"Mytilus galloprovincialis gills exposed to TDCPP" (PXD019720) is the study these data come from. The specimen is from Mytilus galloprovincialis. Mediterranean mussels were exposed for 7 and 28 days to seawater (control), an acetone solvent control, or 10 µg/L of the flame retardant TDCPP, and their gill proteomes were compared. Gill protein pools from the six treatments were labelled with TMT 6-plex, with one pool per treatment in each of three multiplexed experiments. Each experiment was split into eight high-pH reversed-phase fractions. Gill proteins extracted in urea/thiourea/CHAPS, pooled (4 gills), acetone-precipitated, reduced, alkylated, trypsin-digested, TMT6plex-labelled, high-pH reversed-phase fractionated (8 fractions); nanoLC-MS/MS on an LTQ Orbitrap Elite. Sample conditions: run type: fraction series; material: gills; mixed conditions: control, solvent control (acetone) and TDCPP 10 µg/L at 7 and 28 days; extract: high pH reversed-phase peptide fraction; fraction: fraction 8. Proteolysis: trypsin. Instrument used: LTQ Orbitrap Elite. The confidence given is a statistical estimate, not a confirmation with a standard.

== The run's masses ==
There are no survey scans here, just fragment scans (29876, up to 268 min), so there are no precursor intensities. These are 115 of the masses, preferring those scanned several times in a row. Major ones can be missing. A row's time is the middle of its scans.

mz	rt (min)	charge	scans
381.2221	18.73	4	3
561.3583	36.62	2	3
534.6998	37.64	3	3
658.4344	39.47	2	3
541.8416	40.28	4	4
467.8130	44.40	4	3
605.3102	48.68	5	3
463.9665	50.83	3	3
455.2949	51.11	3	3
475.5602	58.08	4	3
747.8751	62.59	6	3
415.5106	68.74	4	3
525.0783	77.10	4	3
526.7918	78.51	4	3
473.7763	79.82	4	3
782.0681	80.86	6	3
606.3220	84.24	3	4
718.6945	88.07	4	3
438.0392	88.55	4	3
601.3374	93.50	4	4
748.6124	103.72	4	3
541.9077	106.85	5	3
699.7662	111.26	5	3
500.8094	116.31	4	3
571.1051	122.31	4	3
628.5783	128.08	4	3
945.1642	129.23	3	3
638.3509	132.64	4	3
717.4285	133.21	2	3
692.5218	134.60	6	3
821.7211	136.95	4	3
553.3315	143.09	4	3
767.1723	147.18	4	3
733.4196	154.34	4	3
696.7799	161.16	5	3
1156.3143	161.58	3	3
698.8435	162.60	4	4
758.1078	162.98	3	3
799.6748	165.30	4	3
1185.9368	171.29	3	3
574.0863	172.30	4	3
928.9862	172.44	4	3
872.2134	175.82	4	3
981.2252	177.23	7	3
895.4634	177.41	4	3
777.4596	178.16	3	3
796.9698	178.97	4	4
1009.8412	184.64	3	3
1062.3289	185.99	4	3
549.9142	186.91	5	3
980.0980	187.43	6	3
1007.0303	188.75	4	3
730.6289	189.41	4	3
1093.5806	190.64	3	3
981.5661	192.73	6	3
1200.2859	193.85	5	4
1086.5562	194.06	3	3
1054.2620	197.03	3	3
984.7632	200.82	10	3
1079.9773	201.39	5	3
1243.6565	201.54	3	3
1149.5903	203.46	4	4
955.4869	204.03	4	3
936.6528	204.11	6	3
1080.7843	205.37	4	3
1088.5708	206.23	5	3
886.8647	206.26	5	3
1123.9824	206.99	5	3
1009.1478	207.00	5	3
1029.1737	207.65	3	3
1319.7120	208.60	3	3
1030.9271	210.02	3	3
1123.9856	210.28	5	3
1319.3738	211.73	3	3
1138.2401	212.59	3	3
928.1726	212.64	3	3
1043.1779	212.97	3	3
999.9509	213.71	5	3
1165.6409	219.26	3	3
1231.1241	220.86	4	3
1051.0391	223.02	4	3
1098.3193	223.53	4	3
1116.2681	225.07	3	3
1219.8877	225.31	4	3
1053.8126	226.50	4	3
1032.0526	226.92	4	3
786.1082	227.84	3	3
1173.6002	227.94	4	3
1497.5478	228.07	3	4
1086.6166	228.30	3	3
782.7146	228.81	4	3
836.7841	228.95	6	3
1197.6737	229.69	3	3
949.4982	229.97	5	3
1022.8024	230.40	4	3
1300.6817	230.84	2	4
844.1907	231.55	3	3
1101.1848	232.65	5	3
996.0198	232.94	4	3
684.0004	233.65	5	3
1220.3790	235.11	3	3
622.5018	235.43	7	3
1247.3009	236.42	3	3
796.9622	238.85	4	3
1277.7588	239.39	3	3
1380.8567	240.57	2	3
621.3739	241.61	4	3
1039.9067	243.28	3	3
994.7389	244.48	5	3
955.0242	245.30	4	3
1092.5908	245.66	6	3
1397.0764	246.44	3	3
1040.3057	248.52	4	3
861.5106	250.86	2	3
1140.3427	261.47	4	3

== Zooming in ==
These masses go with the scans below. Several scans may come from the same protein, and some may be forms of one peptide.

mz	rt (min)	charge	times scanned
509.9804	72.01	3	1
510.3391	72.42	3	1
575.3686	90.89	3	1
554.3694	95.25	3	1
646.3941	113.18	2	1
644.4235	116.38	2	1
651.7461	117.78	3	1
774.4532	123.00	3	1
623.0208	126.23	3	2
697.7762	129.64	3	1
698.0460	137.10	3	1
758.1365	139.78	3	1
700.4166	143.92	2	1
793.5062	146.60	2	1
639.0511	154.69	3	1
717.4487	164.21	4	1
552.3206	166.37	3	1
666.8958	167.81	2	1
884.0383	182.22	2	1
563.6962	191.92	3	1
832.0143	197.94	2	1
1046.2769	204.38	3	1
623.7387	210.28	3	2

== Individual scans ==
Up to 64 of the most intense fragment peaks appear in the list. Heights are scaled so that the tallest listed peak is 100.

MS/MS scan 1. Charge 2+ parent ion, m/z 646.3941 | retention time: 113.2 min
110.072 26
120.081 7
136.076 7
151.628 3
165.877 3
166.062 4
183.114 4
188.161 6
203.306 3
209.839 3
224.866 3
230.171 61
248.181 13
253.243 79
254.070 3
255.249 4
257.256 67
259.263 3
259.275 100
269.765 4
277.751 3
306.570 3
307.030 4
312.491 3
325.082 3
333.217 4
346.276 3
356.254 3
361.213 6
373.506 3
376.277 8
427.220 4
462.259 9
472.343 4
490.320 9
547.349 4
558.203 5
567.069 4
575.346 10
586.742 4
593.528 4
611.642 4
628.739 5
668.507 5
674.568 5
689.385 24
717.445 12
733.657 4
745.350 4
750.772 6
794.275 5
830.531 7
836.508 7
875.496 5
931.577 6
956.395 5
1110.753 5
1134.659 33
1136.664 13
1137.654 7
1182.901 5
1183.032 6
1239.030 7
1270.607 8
Identified fragments:
* 230.171 = whole tag
* 333.217 = a1
* 361.213 = b1
* 376.277 = y1
* 462.259 = b2
* 490.320 = y2
* 547.349 = a3
* 575.346 = b3
* 689.385 = b4
* 717.445 = y4
* 830.531 = y5
* 931.577 = y6
Shortlist: {"(tmt)-MTLNINK(tmt)": "highly likely, 90%"}
Source protein: Integrin beta (MGAL_10B063818, A0A8B6D8N2)

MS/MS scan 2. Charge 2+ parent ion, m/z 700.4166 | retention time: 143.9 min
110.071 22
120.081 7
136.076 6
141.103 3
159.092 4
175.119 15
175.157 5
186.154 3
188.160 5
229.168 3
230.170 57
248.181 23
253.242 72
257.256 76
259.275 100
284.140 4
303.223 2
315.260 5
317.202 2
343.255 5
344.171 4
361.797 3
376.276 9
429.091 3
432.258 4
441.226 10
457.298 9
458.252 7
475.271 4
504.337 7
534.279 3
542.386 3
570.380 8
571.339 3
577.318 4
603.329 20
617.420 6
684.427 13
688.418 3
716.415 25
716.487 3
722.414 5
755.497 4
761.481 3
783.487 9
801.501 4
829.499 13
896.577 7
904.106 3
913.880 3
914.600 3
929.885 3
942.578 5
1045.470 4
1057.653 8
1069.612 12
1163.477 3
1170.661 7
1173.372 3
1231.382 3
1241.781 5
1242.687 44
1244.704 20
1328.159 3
Identified fragments:
* 159.092 = imm(W)
* 175.119 = y1
* 230.170 = whole tag
* 303.223 = a1
* 344.171 = y2-NH3
* 441.226 = y3-NH3
* 458.252 = y3
* 475.271 = b3
* 571.339 = y4
* 603.329 = b4
* 684.427 = y5
* 688.418 = a5
* 716.415 = b5
* 801.501 = a6
* 829.499 = b6
* 942.578 = b7
* 1069.612 = y9
Shortlist: {"(tmt)-TGSQIILPWR": "almost certain, 99%"}
Source protein: NADH dehydrogenase [ubiquinone] 1 alpha subcomplex subunit 9, mitochondrial (MGAL_10B029615, A0A8B6DFM5)

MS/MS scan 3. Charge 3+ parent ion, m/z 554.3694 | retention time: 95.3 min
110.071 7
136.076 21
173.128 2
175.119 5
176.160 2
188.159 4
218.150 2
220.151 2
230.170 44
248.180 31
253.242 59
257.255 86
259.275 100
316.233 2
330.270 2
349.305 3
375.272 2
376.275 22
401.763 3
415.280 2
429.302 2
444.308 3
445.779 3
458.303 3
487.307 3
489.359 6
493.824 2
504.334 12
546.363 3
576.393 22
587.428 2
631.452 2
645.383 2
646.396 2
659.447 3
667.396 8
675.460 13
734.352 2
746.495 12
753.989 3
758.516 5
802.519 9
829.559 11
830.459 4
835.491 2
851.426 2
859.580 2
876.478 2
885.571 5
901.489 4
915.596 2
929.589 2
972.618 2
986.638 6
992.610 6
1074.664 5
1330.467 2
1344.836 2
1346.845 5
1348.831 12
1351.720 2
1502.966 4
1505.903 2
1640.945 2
Identified fragments:
* 230.170 = whole tag
* 376.275 = y1
* 401.763 = b3 2+
* 458.303 = b4 2+
* 489.359 = y2
* 493.824 = b5 2+
* 576.393 = y3
* 587.428 = b1
* 675.460 = y4
* 746.495 = y5
* 802.519 = b3
* 859.580 = y6
* 915.596 = b4
* 986.638 = b5
* 1074.664 = y8
Shortlist: {"(tmt)-K(tmt)TNIAVSLK(tmt)": "almost certain, 99%"}
Source protein: Copper transport protein ATOX1 (MGAL_10B009303, A0A8B6D2Y5)

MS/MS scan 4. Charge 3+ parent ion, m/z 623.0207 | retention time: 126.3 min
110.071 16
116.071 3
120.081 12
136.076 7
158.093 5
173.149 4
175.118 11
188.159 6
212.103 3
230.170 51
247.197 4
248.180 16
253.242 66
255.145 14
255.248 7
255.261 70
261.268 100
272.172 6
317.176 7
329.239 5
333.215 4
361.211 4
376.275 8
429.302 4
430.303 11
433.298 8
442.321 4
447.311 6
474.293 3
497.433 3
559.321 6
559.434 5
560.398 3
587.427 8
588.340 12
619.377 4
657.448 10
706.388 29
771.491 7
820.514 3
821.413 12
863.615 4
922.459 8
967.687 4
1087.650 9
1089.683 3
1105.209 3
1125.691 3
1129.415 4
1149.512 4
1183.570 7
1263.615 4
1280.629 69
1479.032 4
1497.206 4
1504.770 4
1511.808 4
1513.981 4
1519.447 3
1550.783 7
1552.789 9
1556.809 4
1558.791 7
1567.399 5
Identified fragments:
* 120.081 = imm(F)
* 158.093 = y1-NH3
* 175.118 = y1
* 230.170 = whole tag
* 255.145 = y2-NH3
* 272.172 = y2
* 559.321 = y5
* 559.434 = a1
* 587.427 = b1
* 706.388 = y6
* 821.413 = y7
* 922.459 = y8
* 1183.570 = y10
* 1280.629 = y11
Shortlist: {"(tmt)-K(tmt)PNFTDFSSLPR": "almost certain, 99%"}
Source protein: Uncharacterized protein (MGAL_10B053203, A0A8B6FKL3)

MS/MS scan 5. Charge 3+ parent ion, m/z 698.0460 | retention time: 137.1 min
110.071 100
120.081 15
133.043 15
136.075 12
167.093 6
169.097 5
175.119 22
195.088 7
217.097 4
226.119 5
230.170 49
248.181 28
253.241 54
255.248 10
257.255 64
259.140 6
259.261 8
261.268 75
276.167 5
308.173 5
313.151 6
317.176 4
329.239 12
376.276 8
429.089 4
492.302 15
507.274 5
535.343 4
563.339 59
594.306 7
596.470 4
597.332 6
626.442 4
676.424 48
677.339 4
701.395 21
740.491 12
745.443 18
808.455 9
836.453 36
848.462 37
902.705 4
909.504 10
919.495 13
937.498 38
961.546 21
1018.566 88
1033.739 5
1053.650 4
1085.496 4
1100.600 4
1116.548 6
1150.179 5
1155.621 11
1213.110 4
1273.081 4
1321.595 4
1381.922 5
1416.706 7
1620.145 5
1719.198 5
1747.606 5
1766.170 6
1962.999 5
Identified fragments:
* 110.071 = imm(H)
* 120.081 = imm(F)
* 133.043 = imm(C(cam))
* 136.075 = imm(Y)
* 167.093 = internal HG-CO
* 169.097 = internal PA
* 175.119 = y1
* 195.088 = internal HG
* 226.119 = internal GPA
* 230.170 = whole tag
* 259.140 = y2-NH3
* 276.167 = y2
* 308.173 = internal HGI
* 313.151 = internal SGPA
* 329.239 = b1
* 492.302 = b2
* 535.343 = a3
* 563.339 = b3
* 597.332 = y6-NH3
* 676.424 = b4
* 701.395 = y7
* 808.455 = a5
* 836.453 = b5
* 848.462 = y8
* 909.504 = a6
* 919.495 = b6-H2O
* 937.498 = b6
* 961.546 = y9
* 1018.566 = y10
* 1155.621 = y11
* 1416.706 = y13
Shortlist: {"(tmt)-VYAIC(cam)THGIFSGPAITR": "almost certain, 99%"}
Source protein: ribose-phosphate diphosphokinase (MGAL_10B054929, A0A8B6BMP0)

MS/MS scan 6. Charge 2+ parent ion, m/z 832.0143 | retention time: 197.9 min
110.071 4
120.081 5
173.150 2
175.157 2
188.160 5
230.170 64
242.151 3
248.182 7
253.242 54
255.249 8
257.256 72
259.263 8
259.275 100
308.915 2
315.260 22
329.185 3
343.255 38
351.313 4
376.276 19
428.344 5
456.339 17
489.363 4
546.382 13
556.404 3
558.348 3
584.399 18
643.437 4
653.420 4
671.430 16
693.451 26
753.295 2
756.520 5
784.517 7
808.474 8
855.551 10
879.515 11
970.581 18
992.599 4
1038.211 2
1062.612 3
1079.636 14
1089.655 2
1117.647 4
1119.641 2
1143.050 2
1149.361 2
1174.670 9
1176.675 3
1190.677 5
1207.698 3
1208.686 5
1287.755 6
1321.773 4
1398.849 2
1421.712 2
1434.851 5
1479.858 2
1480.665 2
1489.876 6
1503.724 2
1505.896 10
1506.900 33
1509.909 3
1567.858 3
Identified fragments:
* 120.081 = imm(F)
* 230.170 = whole tag
* 315.260 = a1
* 329.185 = internal IQS
* 343.255 = b1
* 376.276 = y1
* 428.344 = a2
* 456.339 = b2
* 489.363 = y2
* 546.382 = y3
* 556.404 = a3
* 584.399 = b3
* 643.437 = a4
* 653.420 = b4-H2O
* 671.430 = b4
* 693.451 = y4
* 756.520 = a5
* 784.517 = b5
* 808.474 = y5
* 855.551 = b6
* 879.515 = y6
* 970.581 = b7
* 992.599 = y7
* 1062.612 = y8-NH3
* 1079.636 = y8
* 1089.655 = a8
* 1117.647 = b8
* 1174.670 = b9
* 1207.698 = y9
* 1287.755 = b10
Shortlist: {"(tmt)-LIQSLADFGIK(tmt)": "almost certain, 99%"}
Source protein: Acetyl-CoA hydrolase (MGAL_10B032800, A0A8B6EXG2)

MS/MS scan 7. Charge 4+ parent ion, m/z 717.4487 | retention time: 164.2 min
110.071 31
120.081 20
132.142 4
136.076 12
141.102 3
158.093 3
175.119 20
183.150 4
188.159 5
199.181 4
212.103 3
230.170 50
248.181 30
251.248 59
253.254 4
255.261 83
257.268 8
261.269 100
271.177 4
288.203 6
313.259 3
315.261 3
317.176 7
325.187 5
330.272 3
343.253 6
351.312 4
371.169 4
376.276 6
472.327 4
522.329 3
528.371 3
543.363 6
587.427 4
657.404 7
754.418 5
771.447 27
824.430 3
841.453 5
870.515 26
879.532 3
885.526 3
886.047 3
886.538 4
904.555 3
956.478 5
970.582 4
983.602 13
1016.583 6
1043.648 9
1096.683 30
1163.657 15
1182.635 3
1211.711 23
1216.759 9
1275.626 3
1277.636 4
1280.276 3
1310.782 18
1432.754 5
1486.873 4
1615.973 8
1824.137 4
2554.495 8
Identified fragments:
* 158.093 = y1-NH3
* 175.119 = y1
* 230.170 = whole tag
* 271.177 = y2-NH3
* 288.203 = y2
* 371.169 = internal NNAA
* 472.327 = y4
* 522.329 = b5 2+
* 543.363 = y5
* 587.427 = b1
* 657.404 = y6
* 754.418 = y7-NH3
* 771.447 = y7
* 870.515 = y8
* 886.047 = b10 2+
* 983.602 = y9
* 1043.648 = b5
* 1096.683 = y10
* 1211.711 = y11
* 1310.782 = y12
* 1824.137 = y15
Shortlist: {"(tmt)-K(tmt)VIEDVGK(tmt)VDLLVNNAAIIR": "almost certain, 99%"}
Source protein: L-xylulose reductase (MGAL_10B008773, A0A8B6BZB0)

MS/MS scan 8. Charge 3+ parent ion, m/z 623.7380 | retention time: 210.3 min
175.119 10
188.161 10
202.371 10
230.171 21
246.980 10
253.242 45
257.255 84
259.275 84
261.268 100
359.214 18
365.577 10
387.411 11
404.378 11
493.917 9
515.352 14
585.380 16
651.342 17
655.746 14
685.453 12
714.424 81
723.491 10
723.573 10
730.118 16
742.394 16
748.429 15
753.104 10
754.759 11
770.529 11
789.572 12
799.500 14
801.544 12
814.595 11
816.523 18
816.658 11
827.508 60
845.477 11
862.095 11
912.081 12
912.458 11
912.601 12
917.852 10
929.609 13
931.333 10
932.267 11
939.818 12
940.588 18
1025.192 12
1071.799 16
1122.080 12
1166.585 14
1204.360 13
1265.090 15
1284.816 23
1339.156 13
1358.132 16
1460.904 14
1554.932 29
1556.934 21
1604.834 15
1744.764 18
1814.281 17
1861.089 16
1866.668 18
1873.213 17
Identified fragments:
* 175.119 = y1
* 230.171 = whole tag
* 359.214 = b1
* 515.352 = y2-NH3
* 585.380 = b3
* 685.453 = y4-NH3
* 714.424 = b4
* 799.500 = y5-NH3
* 816.523 = y5
* 827.508 = b5
* 912.601 = a6
* 929.609 = y6
* 940.588 = b6
* 1284.816 = y9
Shortlist: {"(tmt)-EILEILINGLK(tmt)R": "almost certain, 99%"}
Source protein: glutamine--fructose-6-phosphate transaminase (isomerizing) (MGAL_10B057027, A0A8B6ETS8)

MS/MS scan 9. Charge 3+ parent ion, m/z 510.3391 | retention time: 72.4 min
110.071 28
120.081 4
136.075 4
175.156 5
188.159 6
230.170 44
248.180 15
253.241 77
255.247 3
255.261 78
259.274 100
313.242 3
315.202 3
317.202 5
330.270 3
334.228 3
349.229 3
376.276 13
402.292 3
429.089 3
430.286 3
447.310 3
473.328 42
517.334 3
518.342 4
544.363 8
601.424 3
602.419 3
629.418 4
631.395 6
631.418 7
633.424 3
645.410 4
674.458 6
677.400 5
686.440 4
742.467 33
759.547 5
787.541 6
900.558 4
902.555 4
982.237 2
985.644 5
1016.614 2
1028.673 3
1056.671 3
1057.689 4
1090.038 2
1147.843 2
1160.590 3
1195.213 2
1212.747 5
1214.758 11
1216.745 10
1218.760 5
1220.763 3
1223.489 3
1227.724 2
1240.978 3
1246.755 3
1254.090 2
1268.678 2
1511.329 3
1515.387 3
Identified fragments:
* 230.170 = whole tag
* 317.202 = b1
* 376.276 = y1
* 473.328 = y2
* 544.363 = y3
* 645.410 = y4
* 674.458 = b2
* 742.467 = y5
* 759.547 = a3
* 787.541 = b3
* 985.644 = b5
* 1056.671 = b6
Shortlist: {"(tmt)-SK(tmt)LPTAPK(tmt)": "almost certain, 99%"}
Source protein: Translation initiation factor 4B (MGAL_10B052296, A0A8B6EXI2)

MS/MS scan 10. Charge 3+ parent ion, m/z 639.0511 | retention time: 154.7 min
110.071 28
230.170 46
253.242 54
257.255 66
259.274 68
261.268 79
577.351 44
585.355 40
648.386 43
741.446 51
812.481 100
Identified fragments:
* 230.170 = whole tag
* 577.351 = y3
* 585.355 = b5
* 648.386 = y4
* 741.446 = b7
* 812.481 = b8
Shortlist: {"(tmt)-GLGGAVGAVGSVIASNK(tmt)": "highly likely, 90%"}
Source protein: Receptor-interacting serine/threonine-protein kinase 5 (MGAL_10B022199, A0A8B6D3Z5)

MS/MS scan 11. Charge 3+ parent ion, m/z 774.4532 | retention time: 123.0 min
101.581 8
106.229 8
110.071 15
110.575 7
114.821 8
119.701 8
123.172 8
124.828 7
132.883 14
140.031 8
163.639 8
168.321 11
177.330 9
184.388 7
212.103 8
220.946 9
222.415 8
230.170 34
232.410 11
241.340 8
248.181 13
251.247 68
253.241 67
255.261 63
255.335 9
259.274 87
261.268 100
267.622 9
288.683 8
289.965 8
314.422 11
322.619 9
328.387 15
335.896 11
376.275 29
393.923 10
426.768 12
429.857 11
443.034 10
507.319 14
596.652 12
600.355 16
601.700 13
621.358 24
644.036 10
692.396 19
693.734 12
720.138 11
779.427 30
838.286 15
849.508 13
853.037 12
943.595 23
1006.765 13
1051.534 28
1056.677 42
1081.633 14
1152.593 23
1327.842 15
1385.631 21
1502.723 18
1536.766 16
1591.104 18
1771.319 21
Identified fragments:
* 230.170 = whole tag
* 376.275 = y1
* 507.319 = y2
* 621.358 = y3
* 692.396 = y4
* 779.427 = y5
* 943.595 = b4
* 1051.534 = y8
* 1056.677 = b5
* 1152.593 = y9
* 1327.842 = b8
Shortlist: {"(tmt)-NK(tmt)LELLTGSQSANMK(tmt)": "almost certain, 99%"}
Source protein: Tubulin-folding cofactor B (MGAL_10B078236, A0A8B6E569)

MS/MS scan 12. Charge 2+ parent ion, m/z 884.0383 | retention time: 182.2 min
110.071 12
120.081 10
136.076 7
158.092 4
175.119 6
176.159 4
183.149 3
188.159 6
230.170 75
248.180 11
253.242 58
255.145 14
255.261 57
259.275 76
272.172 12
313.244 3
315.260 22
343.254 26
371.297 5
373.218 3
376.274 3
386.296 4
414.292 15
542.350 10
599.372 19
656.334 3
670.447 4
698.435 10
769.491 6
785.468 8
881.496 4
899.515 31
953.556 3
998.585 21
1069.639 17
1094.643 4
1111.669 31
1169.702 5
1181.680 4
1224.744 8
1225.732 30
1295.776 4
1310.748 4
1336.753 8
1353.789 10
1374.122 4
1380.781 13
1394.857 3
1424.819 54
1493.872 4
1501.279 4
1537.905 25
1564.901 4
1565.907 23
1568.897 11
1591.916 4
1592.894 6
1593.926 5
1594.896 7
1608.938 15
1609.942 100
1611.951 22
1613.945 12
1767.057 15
Identified fragments:
* 158.092 = y1-NH3
* 175.119 = y1
* 230.170 = whole tag
* 255.145 = y2-NH3
* 272.172 = y2
* 315.260 = a1
* 343.254 = b1
* 373.218 = y3
* 386.296 = a2
* 414.292 = b2
* 542.350 = b3
* 599.372 = b4
* 670.447 = a5
* 698.435 = b5
* 769.491 = y7
* 785.468 = b6
* 881.496 = b7-H2O
* 899.515 = b7
* 998.585 = b8
* 1069.639 = y10
* 1094.643 = b9-NH3
* 1111.669 = b9
* 1224.744 = b10
* 1225.732 = y12
* 1295.776 = b11
* 1336.753 = y13-NH3
* 1353.789 = y13
* 1394.857 = b12
* 1424.819 = y14
Shortlist: {"(tmt)-LAQGVSNVLLAVTPR": "almost certain, 99%"}
Source protein: Serine/threonine-protein phosphatase 6 regulatory subunit 3 (MGAL_10B025671, A0A8B6H459)

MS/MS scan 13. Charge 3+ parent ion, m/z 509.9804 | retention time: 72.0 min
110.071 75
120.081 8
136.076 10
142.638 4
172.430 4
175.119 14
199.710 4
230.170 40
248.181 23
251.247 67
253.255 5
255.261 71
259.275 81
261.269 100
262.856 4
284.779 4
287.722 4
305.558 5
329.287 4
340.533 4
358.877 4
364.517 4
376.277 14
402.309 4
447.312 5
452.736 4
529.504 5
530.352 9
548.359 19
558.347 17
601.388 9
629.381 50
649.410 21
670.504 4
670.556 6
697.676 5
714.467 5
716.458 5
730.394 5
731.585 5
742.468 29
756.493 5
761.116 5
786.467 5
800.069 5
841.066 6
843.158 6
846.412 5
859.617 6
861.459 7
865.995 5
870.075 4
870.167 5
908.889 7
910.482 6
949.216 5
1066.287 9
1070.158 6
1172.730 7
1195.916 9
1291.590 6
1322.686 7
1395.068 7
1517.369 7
Identified fragments:
* 110.071 = imm(H)
* 230.170 = whole tag
* 376.277 = y1
* 447.312 = y2
* 530.352 = a3
* 548.359 = y3
* 558.347 = b3
* 601.388 = a4
* 629.381 = b4
* 649.410 = y4
* 714.467 = a5
* 742.468 = b5
* 786.467 = y5
Shortlist: {"(tmt)-INTALHTTAK(tmt)": "almost certain, 99%"}
Source protein: EF-hand domain-containing protein (MGAL_10B051891, A0A8B6DN95)

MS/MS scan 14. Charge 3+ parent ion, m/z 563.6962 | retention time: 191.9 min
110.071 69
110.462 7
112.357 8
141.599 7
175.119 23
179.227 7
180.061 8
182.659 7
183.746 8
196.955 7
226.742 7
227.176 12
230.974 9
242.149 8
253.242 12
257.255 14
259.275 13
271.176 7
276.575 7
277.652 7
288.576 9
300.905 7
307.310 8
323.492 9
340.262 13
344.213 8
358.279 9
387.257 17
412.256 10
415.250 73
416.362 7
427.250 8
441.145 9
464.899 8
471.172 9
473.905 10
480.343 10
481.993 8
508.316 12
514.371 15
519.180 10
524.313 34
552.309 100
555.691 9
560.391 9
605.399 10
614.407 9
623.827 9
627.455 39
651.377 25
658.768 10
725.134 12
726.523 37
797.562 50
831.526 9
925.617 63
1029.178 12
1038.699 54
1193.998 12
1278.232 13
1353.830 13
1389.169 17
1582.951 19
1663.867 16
Identified fragments:
* 110.071 = imm(H)
* 175.119 = y1
* 227.176 = internal LL
* 242.149 = internal LQ
* 271.176 = y2-NH3
* 340.262 = internal LLL
* 344.213 = b1
* 387.257 = a2
* 412.256 = internal VLQA
* 415.250 = b2
* 514.371 = y4
* 524.313 = a3
* 552.309 = b3
* 627.455 = y5
* 651.377 = b4
* 726.523 = y6
* 797.562 = y7
* 925.617 = y8
* 1038.699 = y9
Shortlist: {"(tmt)-NAHVLQAVLLLLR": "almost certain, 99%"}
Source protein: U2A'/phosphoprotein 32 family A C-terminal domain-containing protein (MGAL_10B067579, A0A8B6CT03)

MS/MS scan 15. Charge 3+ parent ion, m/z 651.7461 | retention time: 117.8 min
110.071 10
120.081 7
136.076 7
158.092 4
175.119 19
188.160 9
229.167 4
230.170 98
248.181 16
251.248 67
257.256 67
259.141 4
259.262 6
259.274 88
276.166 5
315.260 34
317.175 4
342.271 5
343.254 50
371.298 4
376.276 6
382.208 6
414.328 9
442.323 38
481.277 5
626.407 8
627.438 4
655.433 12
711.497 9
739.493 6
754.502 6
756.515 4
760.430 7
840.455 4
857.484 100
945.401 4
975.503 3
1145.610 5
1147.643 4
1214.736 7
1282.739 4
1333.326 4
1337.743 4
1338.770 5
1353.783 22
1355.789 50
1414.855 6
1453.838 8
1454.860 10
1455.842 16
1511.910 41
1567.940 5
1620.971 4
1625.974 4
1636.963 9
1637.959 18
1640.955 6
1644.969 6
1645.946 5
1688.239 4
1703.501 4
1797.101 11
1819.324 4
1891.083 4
Identified fragments:
* 158.092 = y1-NH3
* 175.119 = y1
* 230.170 = whole tag
* 259.141 = y2-NH3
* 276.166 = y2
* 315.260 = a1
* 343.254 = b1
* 382.208 = internal PGAGV
* 414.328 = a2
* 442.323 = b2
* 481.277 = internal PGAGVV
* 626.407 = b4
* 655.433 = internal PSLK(tmt)
* 711.497 = a5
* 739.493 = b5
* 760.430 = y8
* 840.455 = y9-NH3
* 857.484 = y9
* 1214.736 = y10
* 1414.855 = y12
* 1511.910 = y13
Shortlist: {"(tmt)-IVPSLK(tmt)PGAGVVTTR": "almost certain, 99%"}
Source protein: Acetyl-CoA hydrolase (MGAL_10B032800, A0A8B6EXG2)

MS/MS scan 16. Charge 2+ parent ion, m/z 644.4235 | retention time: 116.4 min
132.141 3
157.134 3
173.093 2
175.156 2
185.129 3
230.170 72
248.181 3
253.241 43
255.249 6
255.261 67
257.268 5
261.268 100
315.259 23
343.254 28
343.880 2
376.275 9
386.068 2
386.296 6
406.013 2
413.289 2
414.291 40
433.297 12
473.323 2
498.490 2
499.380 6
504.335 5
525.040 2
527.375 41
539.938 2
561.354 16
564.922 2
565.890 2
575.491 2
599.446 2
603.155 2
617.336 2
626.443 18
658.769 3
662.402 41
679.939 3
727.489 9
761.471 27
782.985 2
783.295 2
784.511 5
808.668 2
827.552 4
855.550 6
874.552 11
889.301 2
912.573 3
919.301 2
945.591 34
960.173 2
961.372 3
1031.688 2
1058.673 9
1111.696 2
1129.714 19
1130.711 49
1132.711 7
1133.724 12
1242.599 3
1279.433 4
Identified fragments:
* 157.134 = internal AL-CO
* 185.129 = internal AL
* 230.170 = whole tag
* 315.259 = a1
* 343.254 = b1
* 376.275 = y1
* 386.296 = a2
* 414.291 = b2
* 433.297 = y2
* 499.380 = a3
* 504.335 = y3
* 527.375 = b3
* 561.354 = y4
* 626.443 = b4
* 662.402 = y5
* 727.489 = b5
* 761.471 = y6
* 784.511 = b6
* 827.552 = a7
* 855.550 = b7
* 874.552 = y7
* 912.573 = b8
* 945.591 = y8
Shortlist: {"(tmt)-IALVTGAGK(tmt)": "almost certain, 99%"}
Source protein: L-xylulose reductase (MGAL_10B008773, A0A8B6BZB0)

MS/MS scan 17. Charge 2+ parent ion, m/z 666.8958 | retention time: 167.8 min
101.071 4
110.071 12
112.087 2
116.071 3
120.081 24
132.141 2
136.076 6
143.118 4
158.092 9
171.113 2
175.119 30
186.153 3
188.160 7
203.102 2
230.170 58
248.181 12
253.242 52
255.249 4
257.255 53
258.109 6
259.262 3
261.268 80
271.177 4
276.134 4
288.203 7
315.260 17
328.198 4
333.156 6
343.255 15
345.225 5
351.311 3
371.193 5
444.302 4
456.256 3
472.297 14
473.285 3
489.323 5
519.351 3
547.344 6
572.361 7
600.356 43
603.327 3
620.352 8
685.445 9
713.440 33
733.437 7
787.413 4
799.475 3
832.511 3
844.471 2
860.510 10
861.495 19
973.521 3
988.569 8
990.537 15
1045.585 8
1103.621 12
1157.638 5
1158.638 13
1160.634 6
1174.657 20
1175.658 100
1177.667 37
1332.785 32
Identified fragments:
* 101.071 = imm(Q)
* 112.087 = imm(R-NH3)
* 120.081 = imm(F)
* 158.092 = y1-NH3
* 175.119 = y1
* 230.170 = whole tag
* 271.177 = y2-NH3
* 288.203 = y2
* 315.260 = a1
* 328.198 = y3-NH3
* 333.156 = internal FQG
* 343.255 = b1
* 345.225 = y3
* 371.193 = internal EQI
* 444.302 = a2
* 456.256 = y4-NH3
* 472.297 = b2
* 473.285 = y4
* 572.361 = a3
* 600.356 = b3
* 603.327 = y5-NH3
* 620.352 = y5
* 685.445 = a4
* 713.440 = b4
* 733.437 = y6
* 832.511 = a5
* 844.471 = y7-NH3
* 860.510 = b5
* 861.495 = y7
* 988.569 = b6
* 990.537 = y8
* 1045.585 = b7
* 1332.785 = prec
Shortlist: {"(tmt)-LEQIFQGLR": "almost certain, 99%"}
Source protein: Receptor-interacting serine/threonine-protein kinase 5 (MGAL_10B022199, A0A8B6D3Z5)

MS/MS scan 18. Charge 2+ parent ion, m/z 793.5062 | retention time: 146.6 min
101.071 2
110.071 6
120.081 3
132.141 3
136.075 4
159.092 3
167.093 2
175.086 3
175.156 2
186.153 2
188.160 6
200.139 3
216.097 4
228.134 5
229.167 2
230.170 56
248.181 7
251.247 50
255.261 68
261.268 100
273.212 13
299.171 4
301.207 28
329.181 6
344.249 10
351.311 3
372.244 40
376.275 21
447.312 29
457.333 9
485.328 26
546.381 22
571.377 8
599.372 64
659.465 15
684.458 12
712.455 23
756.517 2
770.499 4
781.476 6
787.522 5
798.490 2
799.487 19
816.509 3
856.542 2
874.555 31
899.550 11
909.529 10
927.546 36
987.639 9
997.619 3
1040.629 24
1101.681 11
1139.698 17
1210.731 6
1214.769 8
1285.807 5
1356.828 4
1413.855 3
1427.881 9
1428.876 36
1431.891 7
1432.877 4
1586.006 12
Identified fragments:
* 101.071 = imm(Q)
* 200.139 = internal LN-CO
* 216.097 = internal SQ
* 228.134 = internal LN
* 230.170 = whole tag
* 273.212 = a1
* 299.171 = internal ALN
* 301.207 = b1
* 329.181 = internal ISQ
* 344.249 = a2
* 372.244 = b2
* 376.275 = y1
* 447.312 = y2
* 457.333 = a3
* 485.328 = b3
* 546.381 = y3
* 571.377 = a4
* 599.372 = b4
* 659.465 = y4
* 684.458 = a5
* 712.455 = b5
* 770.499 = y5-NH3
* 781.476 = b6-H2O
* 787.522 = y5
* 799.487 = b6
* 856.542 = y6-H2O
* 874.555 = y6
* 899.550 = a7
* 909.529 = b7-H2O
* 927.546 = b7
* 987.639 = y7
* 1040.629 = b8
* 1101.681 = y8
* 1139.698 = b9
* 1210.731 = b10
* 1214.769 = y9
* 1285.807 = y10
* 1586.006 = prec
Shortlist: {"(tmt)-AALNISQIVAK(tmt)": "almost certain, 99%"}
Source protein: L-xylulose reductase (MGAL_10B008773, A0A8B6BZB0)

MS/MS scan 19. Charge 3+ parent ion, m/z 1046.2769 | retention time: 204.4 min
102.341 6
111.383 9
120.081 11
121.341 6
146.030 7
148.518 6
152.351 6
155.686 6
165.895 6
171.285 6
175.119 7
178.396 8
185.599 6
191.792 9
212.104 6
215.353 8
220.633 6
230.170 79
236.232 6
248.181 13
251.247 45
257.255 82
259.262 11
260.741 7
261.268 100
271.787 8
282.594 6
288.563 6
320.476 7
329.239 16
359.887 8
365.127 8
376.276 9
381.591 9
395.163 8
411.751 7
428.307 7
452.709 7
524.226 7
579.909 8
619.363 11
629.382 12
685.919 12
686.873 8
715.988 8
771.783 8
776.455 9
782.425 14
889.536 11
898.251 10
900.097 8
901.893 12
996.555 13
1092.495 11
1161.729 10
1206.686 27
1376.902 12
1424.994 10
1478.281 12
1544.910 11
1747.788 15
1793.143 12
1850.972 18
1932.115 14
Identified fragments:
* 120.081 = imm(F)
* 230.170 = whole tag
* 329.239 = b1
* 376.276 = y1
* 428.307 = b2
* 619.363 = y4
* 629.382 = b4
* 776.455 = b5
* 782.425 = y5
* 889.536 = b6
* 996.555 = y7
* 1206.686 = y9
Shortlist: {"(tmt)-VVSNFILQSLQDK(tmt)PITIYGEGK(tmt)": "highly likely, 90%"}
Source protein: UDP-glucuronic acid decarboxylase 1 (MGAL_10B001213, A0A8B6GTI2)

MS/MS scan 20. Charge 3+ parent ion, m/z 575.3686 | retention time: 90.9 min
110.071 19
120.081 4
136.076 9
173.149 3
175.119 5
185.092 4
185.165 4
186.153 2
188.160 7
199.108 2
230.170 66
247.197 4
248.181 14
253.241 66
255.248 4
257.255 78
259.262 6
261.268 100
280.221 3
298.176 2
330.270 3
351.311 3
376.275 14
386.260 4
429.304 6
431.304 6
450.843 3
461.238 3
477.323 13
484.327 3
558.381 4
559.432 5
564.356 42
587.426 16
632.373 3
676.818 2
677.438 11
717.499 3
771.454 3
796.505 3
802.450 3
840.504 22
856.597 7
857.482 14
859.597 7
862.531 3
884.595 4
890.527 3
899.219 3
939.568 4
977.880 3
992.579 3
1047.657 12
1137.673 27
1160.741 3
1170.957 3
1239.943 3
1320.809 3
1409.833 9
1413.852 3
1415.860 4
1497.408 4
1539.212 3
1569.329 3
Identified fragments:
* 136.076 = imm(Y)
* 230.170 = whole tag
* 298.176 = internal PTV
* 376.275 = y1
* 461.238 = internal PTVY
* 477.323 = y2
* 559.432 = a1
* 564.356 = y3
* 587.426 = b1
* 677.438 = y4
* 840.504 = y5
* 856.597 = a4
* 884.595 = b4
* 939.568 = y6
* 1047.657 = b5
* 1137.673 = y8
* 1160.741 = b6
Shortlist: {"(tmt)-K(tmt)PTVYISTK(tmt)": "almost certain, 99%"}
Source protein: DET1- and DDB1-associated protein 1 (MGAL_10B084009, A0A8B6ERQ1)

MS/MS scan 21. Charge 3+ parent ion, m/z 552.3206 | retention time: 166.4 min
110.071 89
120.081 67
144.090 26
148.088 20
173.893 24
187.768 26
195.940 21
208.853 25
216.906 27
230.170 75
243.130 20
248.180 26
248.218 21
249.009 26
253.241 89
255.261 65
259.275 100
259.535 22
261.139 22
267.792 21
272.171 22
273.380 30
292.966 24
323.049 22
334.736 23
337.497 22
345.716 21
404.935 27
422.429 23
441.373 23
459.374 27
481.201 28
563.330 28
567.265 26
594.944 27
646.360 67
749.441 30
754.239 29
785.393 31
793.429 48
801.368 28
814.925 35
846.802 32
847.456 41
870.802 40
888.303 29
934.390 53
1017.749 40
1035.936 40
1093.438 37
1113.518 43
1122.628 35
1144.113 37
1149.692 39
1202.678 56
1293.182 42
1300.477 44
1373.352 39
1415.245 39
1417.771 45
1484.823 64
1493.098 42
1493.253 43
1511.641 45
Identified fragments:
* 110.071 = imm(H)
* 120.081 = imm(F)
* 230.170 = whole tag
* 272.171 = y2
* 646.360 = b4
* 749.441 = y6
* 793.429 = b5
Shortlist: {"(tmt)-SLSEFLLNHIPR": "less likely, 30%"}
Source protein: Serum response factor-binding protein 1 (MGAL_10B042278, A0A8B6DUN1), if the peptide is right

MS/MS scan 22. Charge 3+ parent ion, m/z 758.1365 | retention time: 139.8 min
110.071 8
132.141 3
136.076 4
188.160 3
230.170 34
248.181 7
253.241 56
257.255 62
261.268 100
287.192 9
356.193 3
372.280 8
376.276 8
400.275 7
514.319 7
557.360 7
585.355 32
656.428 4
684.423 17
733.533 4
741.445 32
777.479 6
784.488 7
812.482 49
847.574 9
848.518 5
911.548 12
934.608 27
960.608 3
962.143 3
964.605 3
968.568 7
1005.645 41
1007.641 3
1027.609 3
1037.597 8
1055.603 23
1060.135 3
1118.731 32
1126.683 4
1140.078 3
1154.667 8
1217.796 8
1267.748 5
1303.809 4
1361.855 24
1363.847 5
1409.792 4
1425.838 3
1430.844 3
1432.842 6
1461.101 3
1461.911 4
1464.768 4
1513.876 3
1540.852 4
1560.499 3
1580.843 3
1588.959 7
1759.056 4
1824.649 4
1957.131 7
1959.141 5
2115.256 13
Relative to scan 10, the neutral mass is about 357.26 Da heavier. Recurring here: scan 10's b5, b7 and b8. Shifted by that mass: scan 10's y3 to 934.608 (y4 here), y4 to 1005.645 (y5 here).
Identified fragments:
* 230.170 = whole tag
* 287.192 = b1
* 372.280 = a2
* 376.276 = y1
* 400.275 = b2
* 514.319 = b4
* 557.360 = a5
* 585.355 = b5
* 656.428 = a6
* 684.423 = b6
* 733.533 = y2
* 741.445 = b7
* 784.488 = a8
* 812.482 = b8
* 847.574 = y3
* 911.548 = b9
* 934.608 = y4
* 968.568 = b10
* 1005.645 = y5
* 1027.609 = a11
* 1037.597 = b11-H2O
* 1055.603 = b11
* 1118.731 = y6
* 1126.683 = a12
* 1154.667 = b12
* 1217.796 = y7
* 1267.748 = b13
* 1361.855 = y9
* 1425.838 = b15
Shortlist: {"(tmt)-GLGGAVGAVGSVIASNK(tmt)K(tmt)": "almost certain, 99%"}
Source protein: Receptor-interacting serine/threonine-protein kinase 5 (MGAL_10B022199, A0A8B6D3Z5)

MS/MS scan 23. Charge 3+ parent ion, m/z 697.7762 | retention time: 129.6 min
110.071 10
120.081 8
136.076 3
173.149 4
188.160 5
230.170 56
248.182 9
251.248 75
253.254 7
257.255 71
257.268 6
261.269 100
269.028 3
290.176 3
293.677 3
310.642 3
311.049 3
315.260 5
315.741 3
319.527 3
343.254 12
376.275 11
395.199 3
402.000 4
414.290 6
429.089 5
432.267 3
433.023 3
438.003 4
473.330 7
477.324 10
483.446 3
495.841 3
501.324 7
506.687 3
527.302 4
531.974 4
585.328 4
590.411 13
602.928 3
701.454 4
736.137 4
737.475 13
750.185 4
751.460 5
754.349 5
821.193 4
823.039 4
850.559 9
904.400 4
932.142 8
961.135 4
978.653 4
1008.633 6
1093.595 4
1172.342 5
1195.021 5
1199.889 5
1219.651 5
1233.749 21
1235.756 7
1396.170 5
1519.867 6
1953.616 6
Identified fragments:
* 120.081 = imm(F)
* 230.170 = whole tag
* 315.260 = a1
* 343.254 = b1
* 376.275 = y1
* 414.290 = b2
* 473.330 = a3
* 477.324 = y2
* 501.324 = b3
* 590.411 = y3
* 737.475 = y4
* 751.460 = b10 2+
* 850.559 = y5
* 1008.633 = y7
* 1233.749 = y9
Shortlist: {"(tmt)-LASK(tmt)PQGTLFLTK(tmt)": "almost certain, 99%"}
Source protein: Dynein heavy chain tail domain-containing protein (MGAL_10B090015, A0A8B6D0I8)

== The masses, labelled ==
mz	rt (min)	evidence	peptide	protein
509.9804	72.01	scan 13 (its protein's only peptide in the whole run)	(tmt)-INTALHTTAK(tmt)	EF-hand domain-containing protein (A0A8B6DN95) (rests on one peptide)
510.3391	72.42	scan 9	(tmt)-SK(tmt)LPTAPK(tmt)	Translation initiation factor 4B (A0A8B6EXI2)
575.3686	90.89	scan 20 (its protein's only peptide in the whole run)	(tmt)-K(tmt)PTVYISTK(tmt)	DET1- and DDB1-associated protein 1 (A0A8B6ERQ1) (rests on one peptide)
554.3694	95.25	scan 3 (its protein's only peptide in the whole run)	(tmt)-K(tmt)TNIAVSLK(tmt)	Copper transport protein ATOX1 (A0A8B6D2Y5) (rests on one peptide)
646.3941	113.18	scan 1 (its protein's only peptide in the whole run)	(tmt)-MTLNINK(tmt)	Integrin beta (A0A8B6D8N2) (rests on one peptide)
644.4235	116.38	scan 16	(tmt)-IALVTGAGK(tmt)	L-xylulose reductase (A0A8B6BZB0)
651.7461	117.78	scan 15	(tmt)-IVPSLK(tmt)PGAGVVTTR	Acetyl-CoA hydrolase (A0A8B6EXG2)
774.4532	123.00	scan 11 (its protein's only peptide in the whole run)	(tmt)-NK(tmt)LELLTGSQSANMK(tmt)	Tubulin-folding cofactor B (A0A8B6E569) (rests on one peptide)
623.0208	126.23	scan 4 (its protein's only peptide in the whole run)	(tmt)-K(tmt)PNFTDFSSLPR	Uncharacterized protein (A0A8B6FKL3) (rests on one peptide)
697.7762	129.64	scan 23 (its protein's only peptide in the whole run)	(tmt)-LASK(tmt)PQGTLFLTK(tmt)	Dynein heavy chain tail domain-containing protein (A0A8B6D0I8) (rests on one peptide)
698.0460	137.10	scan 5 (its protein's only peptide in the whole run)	(tmt)-VYAIC(cam)THGIFSGPAITR	ribose-phosphate diphosphokinase (A0A8B6BMP0) (rests on one peptide)
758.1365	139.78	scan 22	(tmt)-GLGGAVGAVGSVIASNK(tmt)K(tmt)	Receptor-interacting serine/threonine-protein kinase 5 (A0A8B6D3Z5)
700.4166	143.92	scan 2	(tmt)-TGSQIILPWR	NADH dehydrogenase [ubiquinone] 1 alpha subcomplex subunit 9, mitochondrial (A0A8B6DFM5)
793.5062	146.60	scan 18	(tmt)-AALNISQIVAK(tmt)	L-xylulose reductase (A0A8B6BZB0)
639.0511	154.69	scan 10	(tmt)-GLGGAVGAVGSVIASNK(tmt)	Receptor-interacting serine/threonine-protein kinase 5 (A0A8B6D3Z5)
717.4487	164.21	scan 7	(tmt)-K(tmt)VIEDVGK(tmt)VDLLVNNAAIIR	L-xylulose reductase (A0A8B6BZB0)
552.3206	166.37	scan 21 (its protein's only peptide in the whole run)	(tmt)-SLSEFLLNHIPR (only a guess)	Serum response factor-binding protein 1 (A0A8B6DUN1), if the peptide is right (rests on one peptide)
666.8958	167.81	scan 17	(tmt)-LEQIFQGLR	Receptor-interacting serine/threonine-protein kinase 5 (A0A8B6D3Z5)
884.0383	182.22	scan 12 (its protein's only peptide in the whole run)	(tmt)-LAQGVSNVLLAVTPR	Serine/threonine-protein phosphatase 6 regulatory subunit 3 (A0A8B6H459) (rests on one peptide)
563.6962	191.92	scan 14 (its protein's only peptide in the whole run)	(tmt)-NAHVLQAVLLLLR	U2A'/phosphoprotein 32 family A C-terminal domain-containing protein (A0A8B6CT03) (rests on one peptide)
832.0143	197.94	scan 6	(tmt)-LIQSLADFGIK(tmt)	Acetyl-CoA hydrolase (A0A8B6EXG2)
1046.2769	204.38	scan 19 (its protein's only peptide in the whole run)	(tmt)-VVSNFILQSLQDK(tmt)PITIYGEGK(tmt)	UDP-glucuronic acid decarboxylase 1 (A0A8B6GTI2) (rests on one peptide)
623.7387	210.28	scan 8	(tmt)-EILEILINGLK(tmt)R	glutamine--fructose-6-phosphate transaminase (isomerizing) (A0A8B6ETS8)

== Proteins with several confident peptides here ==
- Scans 6 and 15: 2 peptides of Acetyl-CoA hydrolase (MGAL_10B032800, A0A8B6EXG2). These scans cover residues 835-845 and 1172-1186 of its 1239 residues.
- Scans 7, 16 and 18: 3 peptides of L-xylulose reductase (MGAL_10B008773, A0A8B6BZB0). These scans cover residues 9-17, 47-66 and 88-98 of its 194 residues.
- Scans 10, 17 and 22: 3 peptides of Receptor-interacting serine/threonine-protein kinase 5 (MGAL_10B022199, A0A8B6D3Z5). These scans cover residues 320-328 and 570-587 of its 965 residues.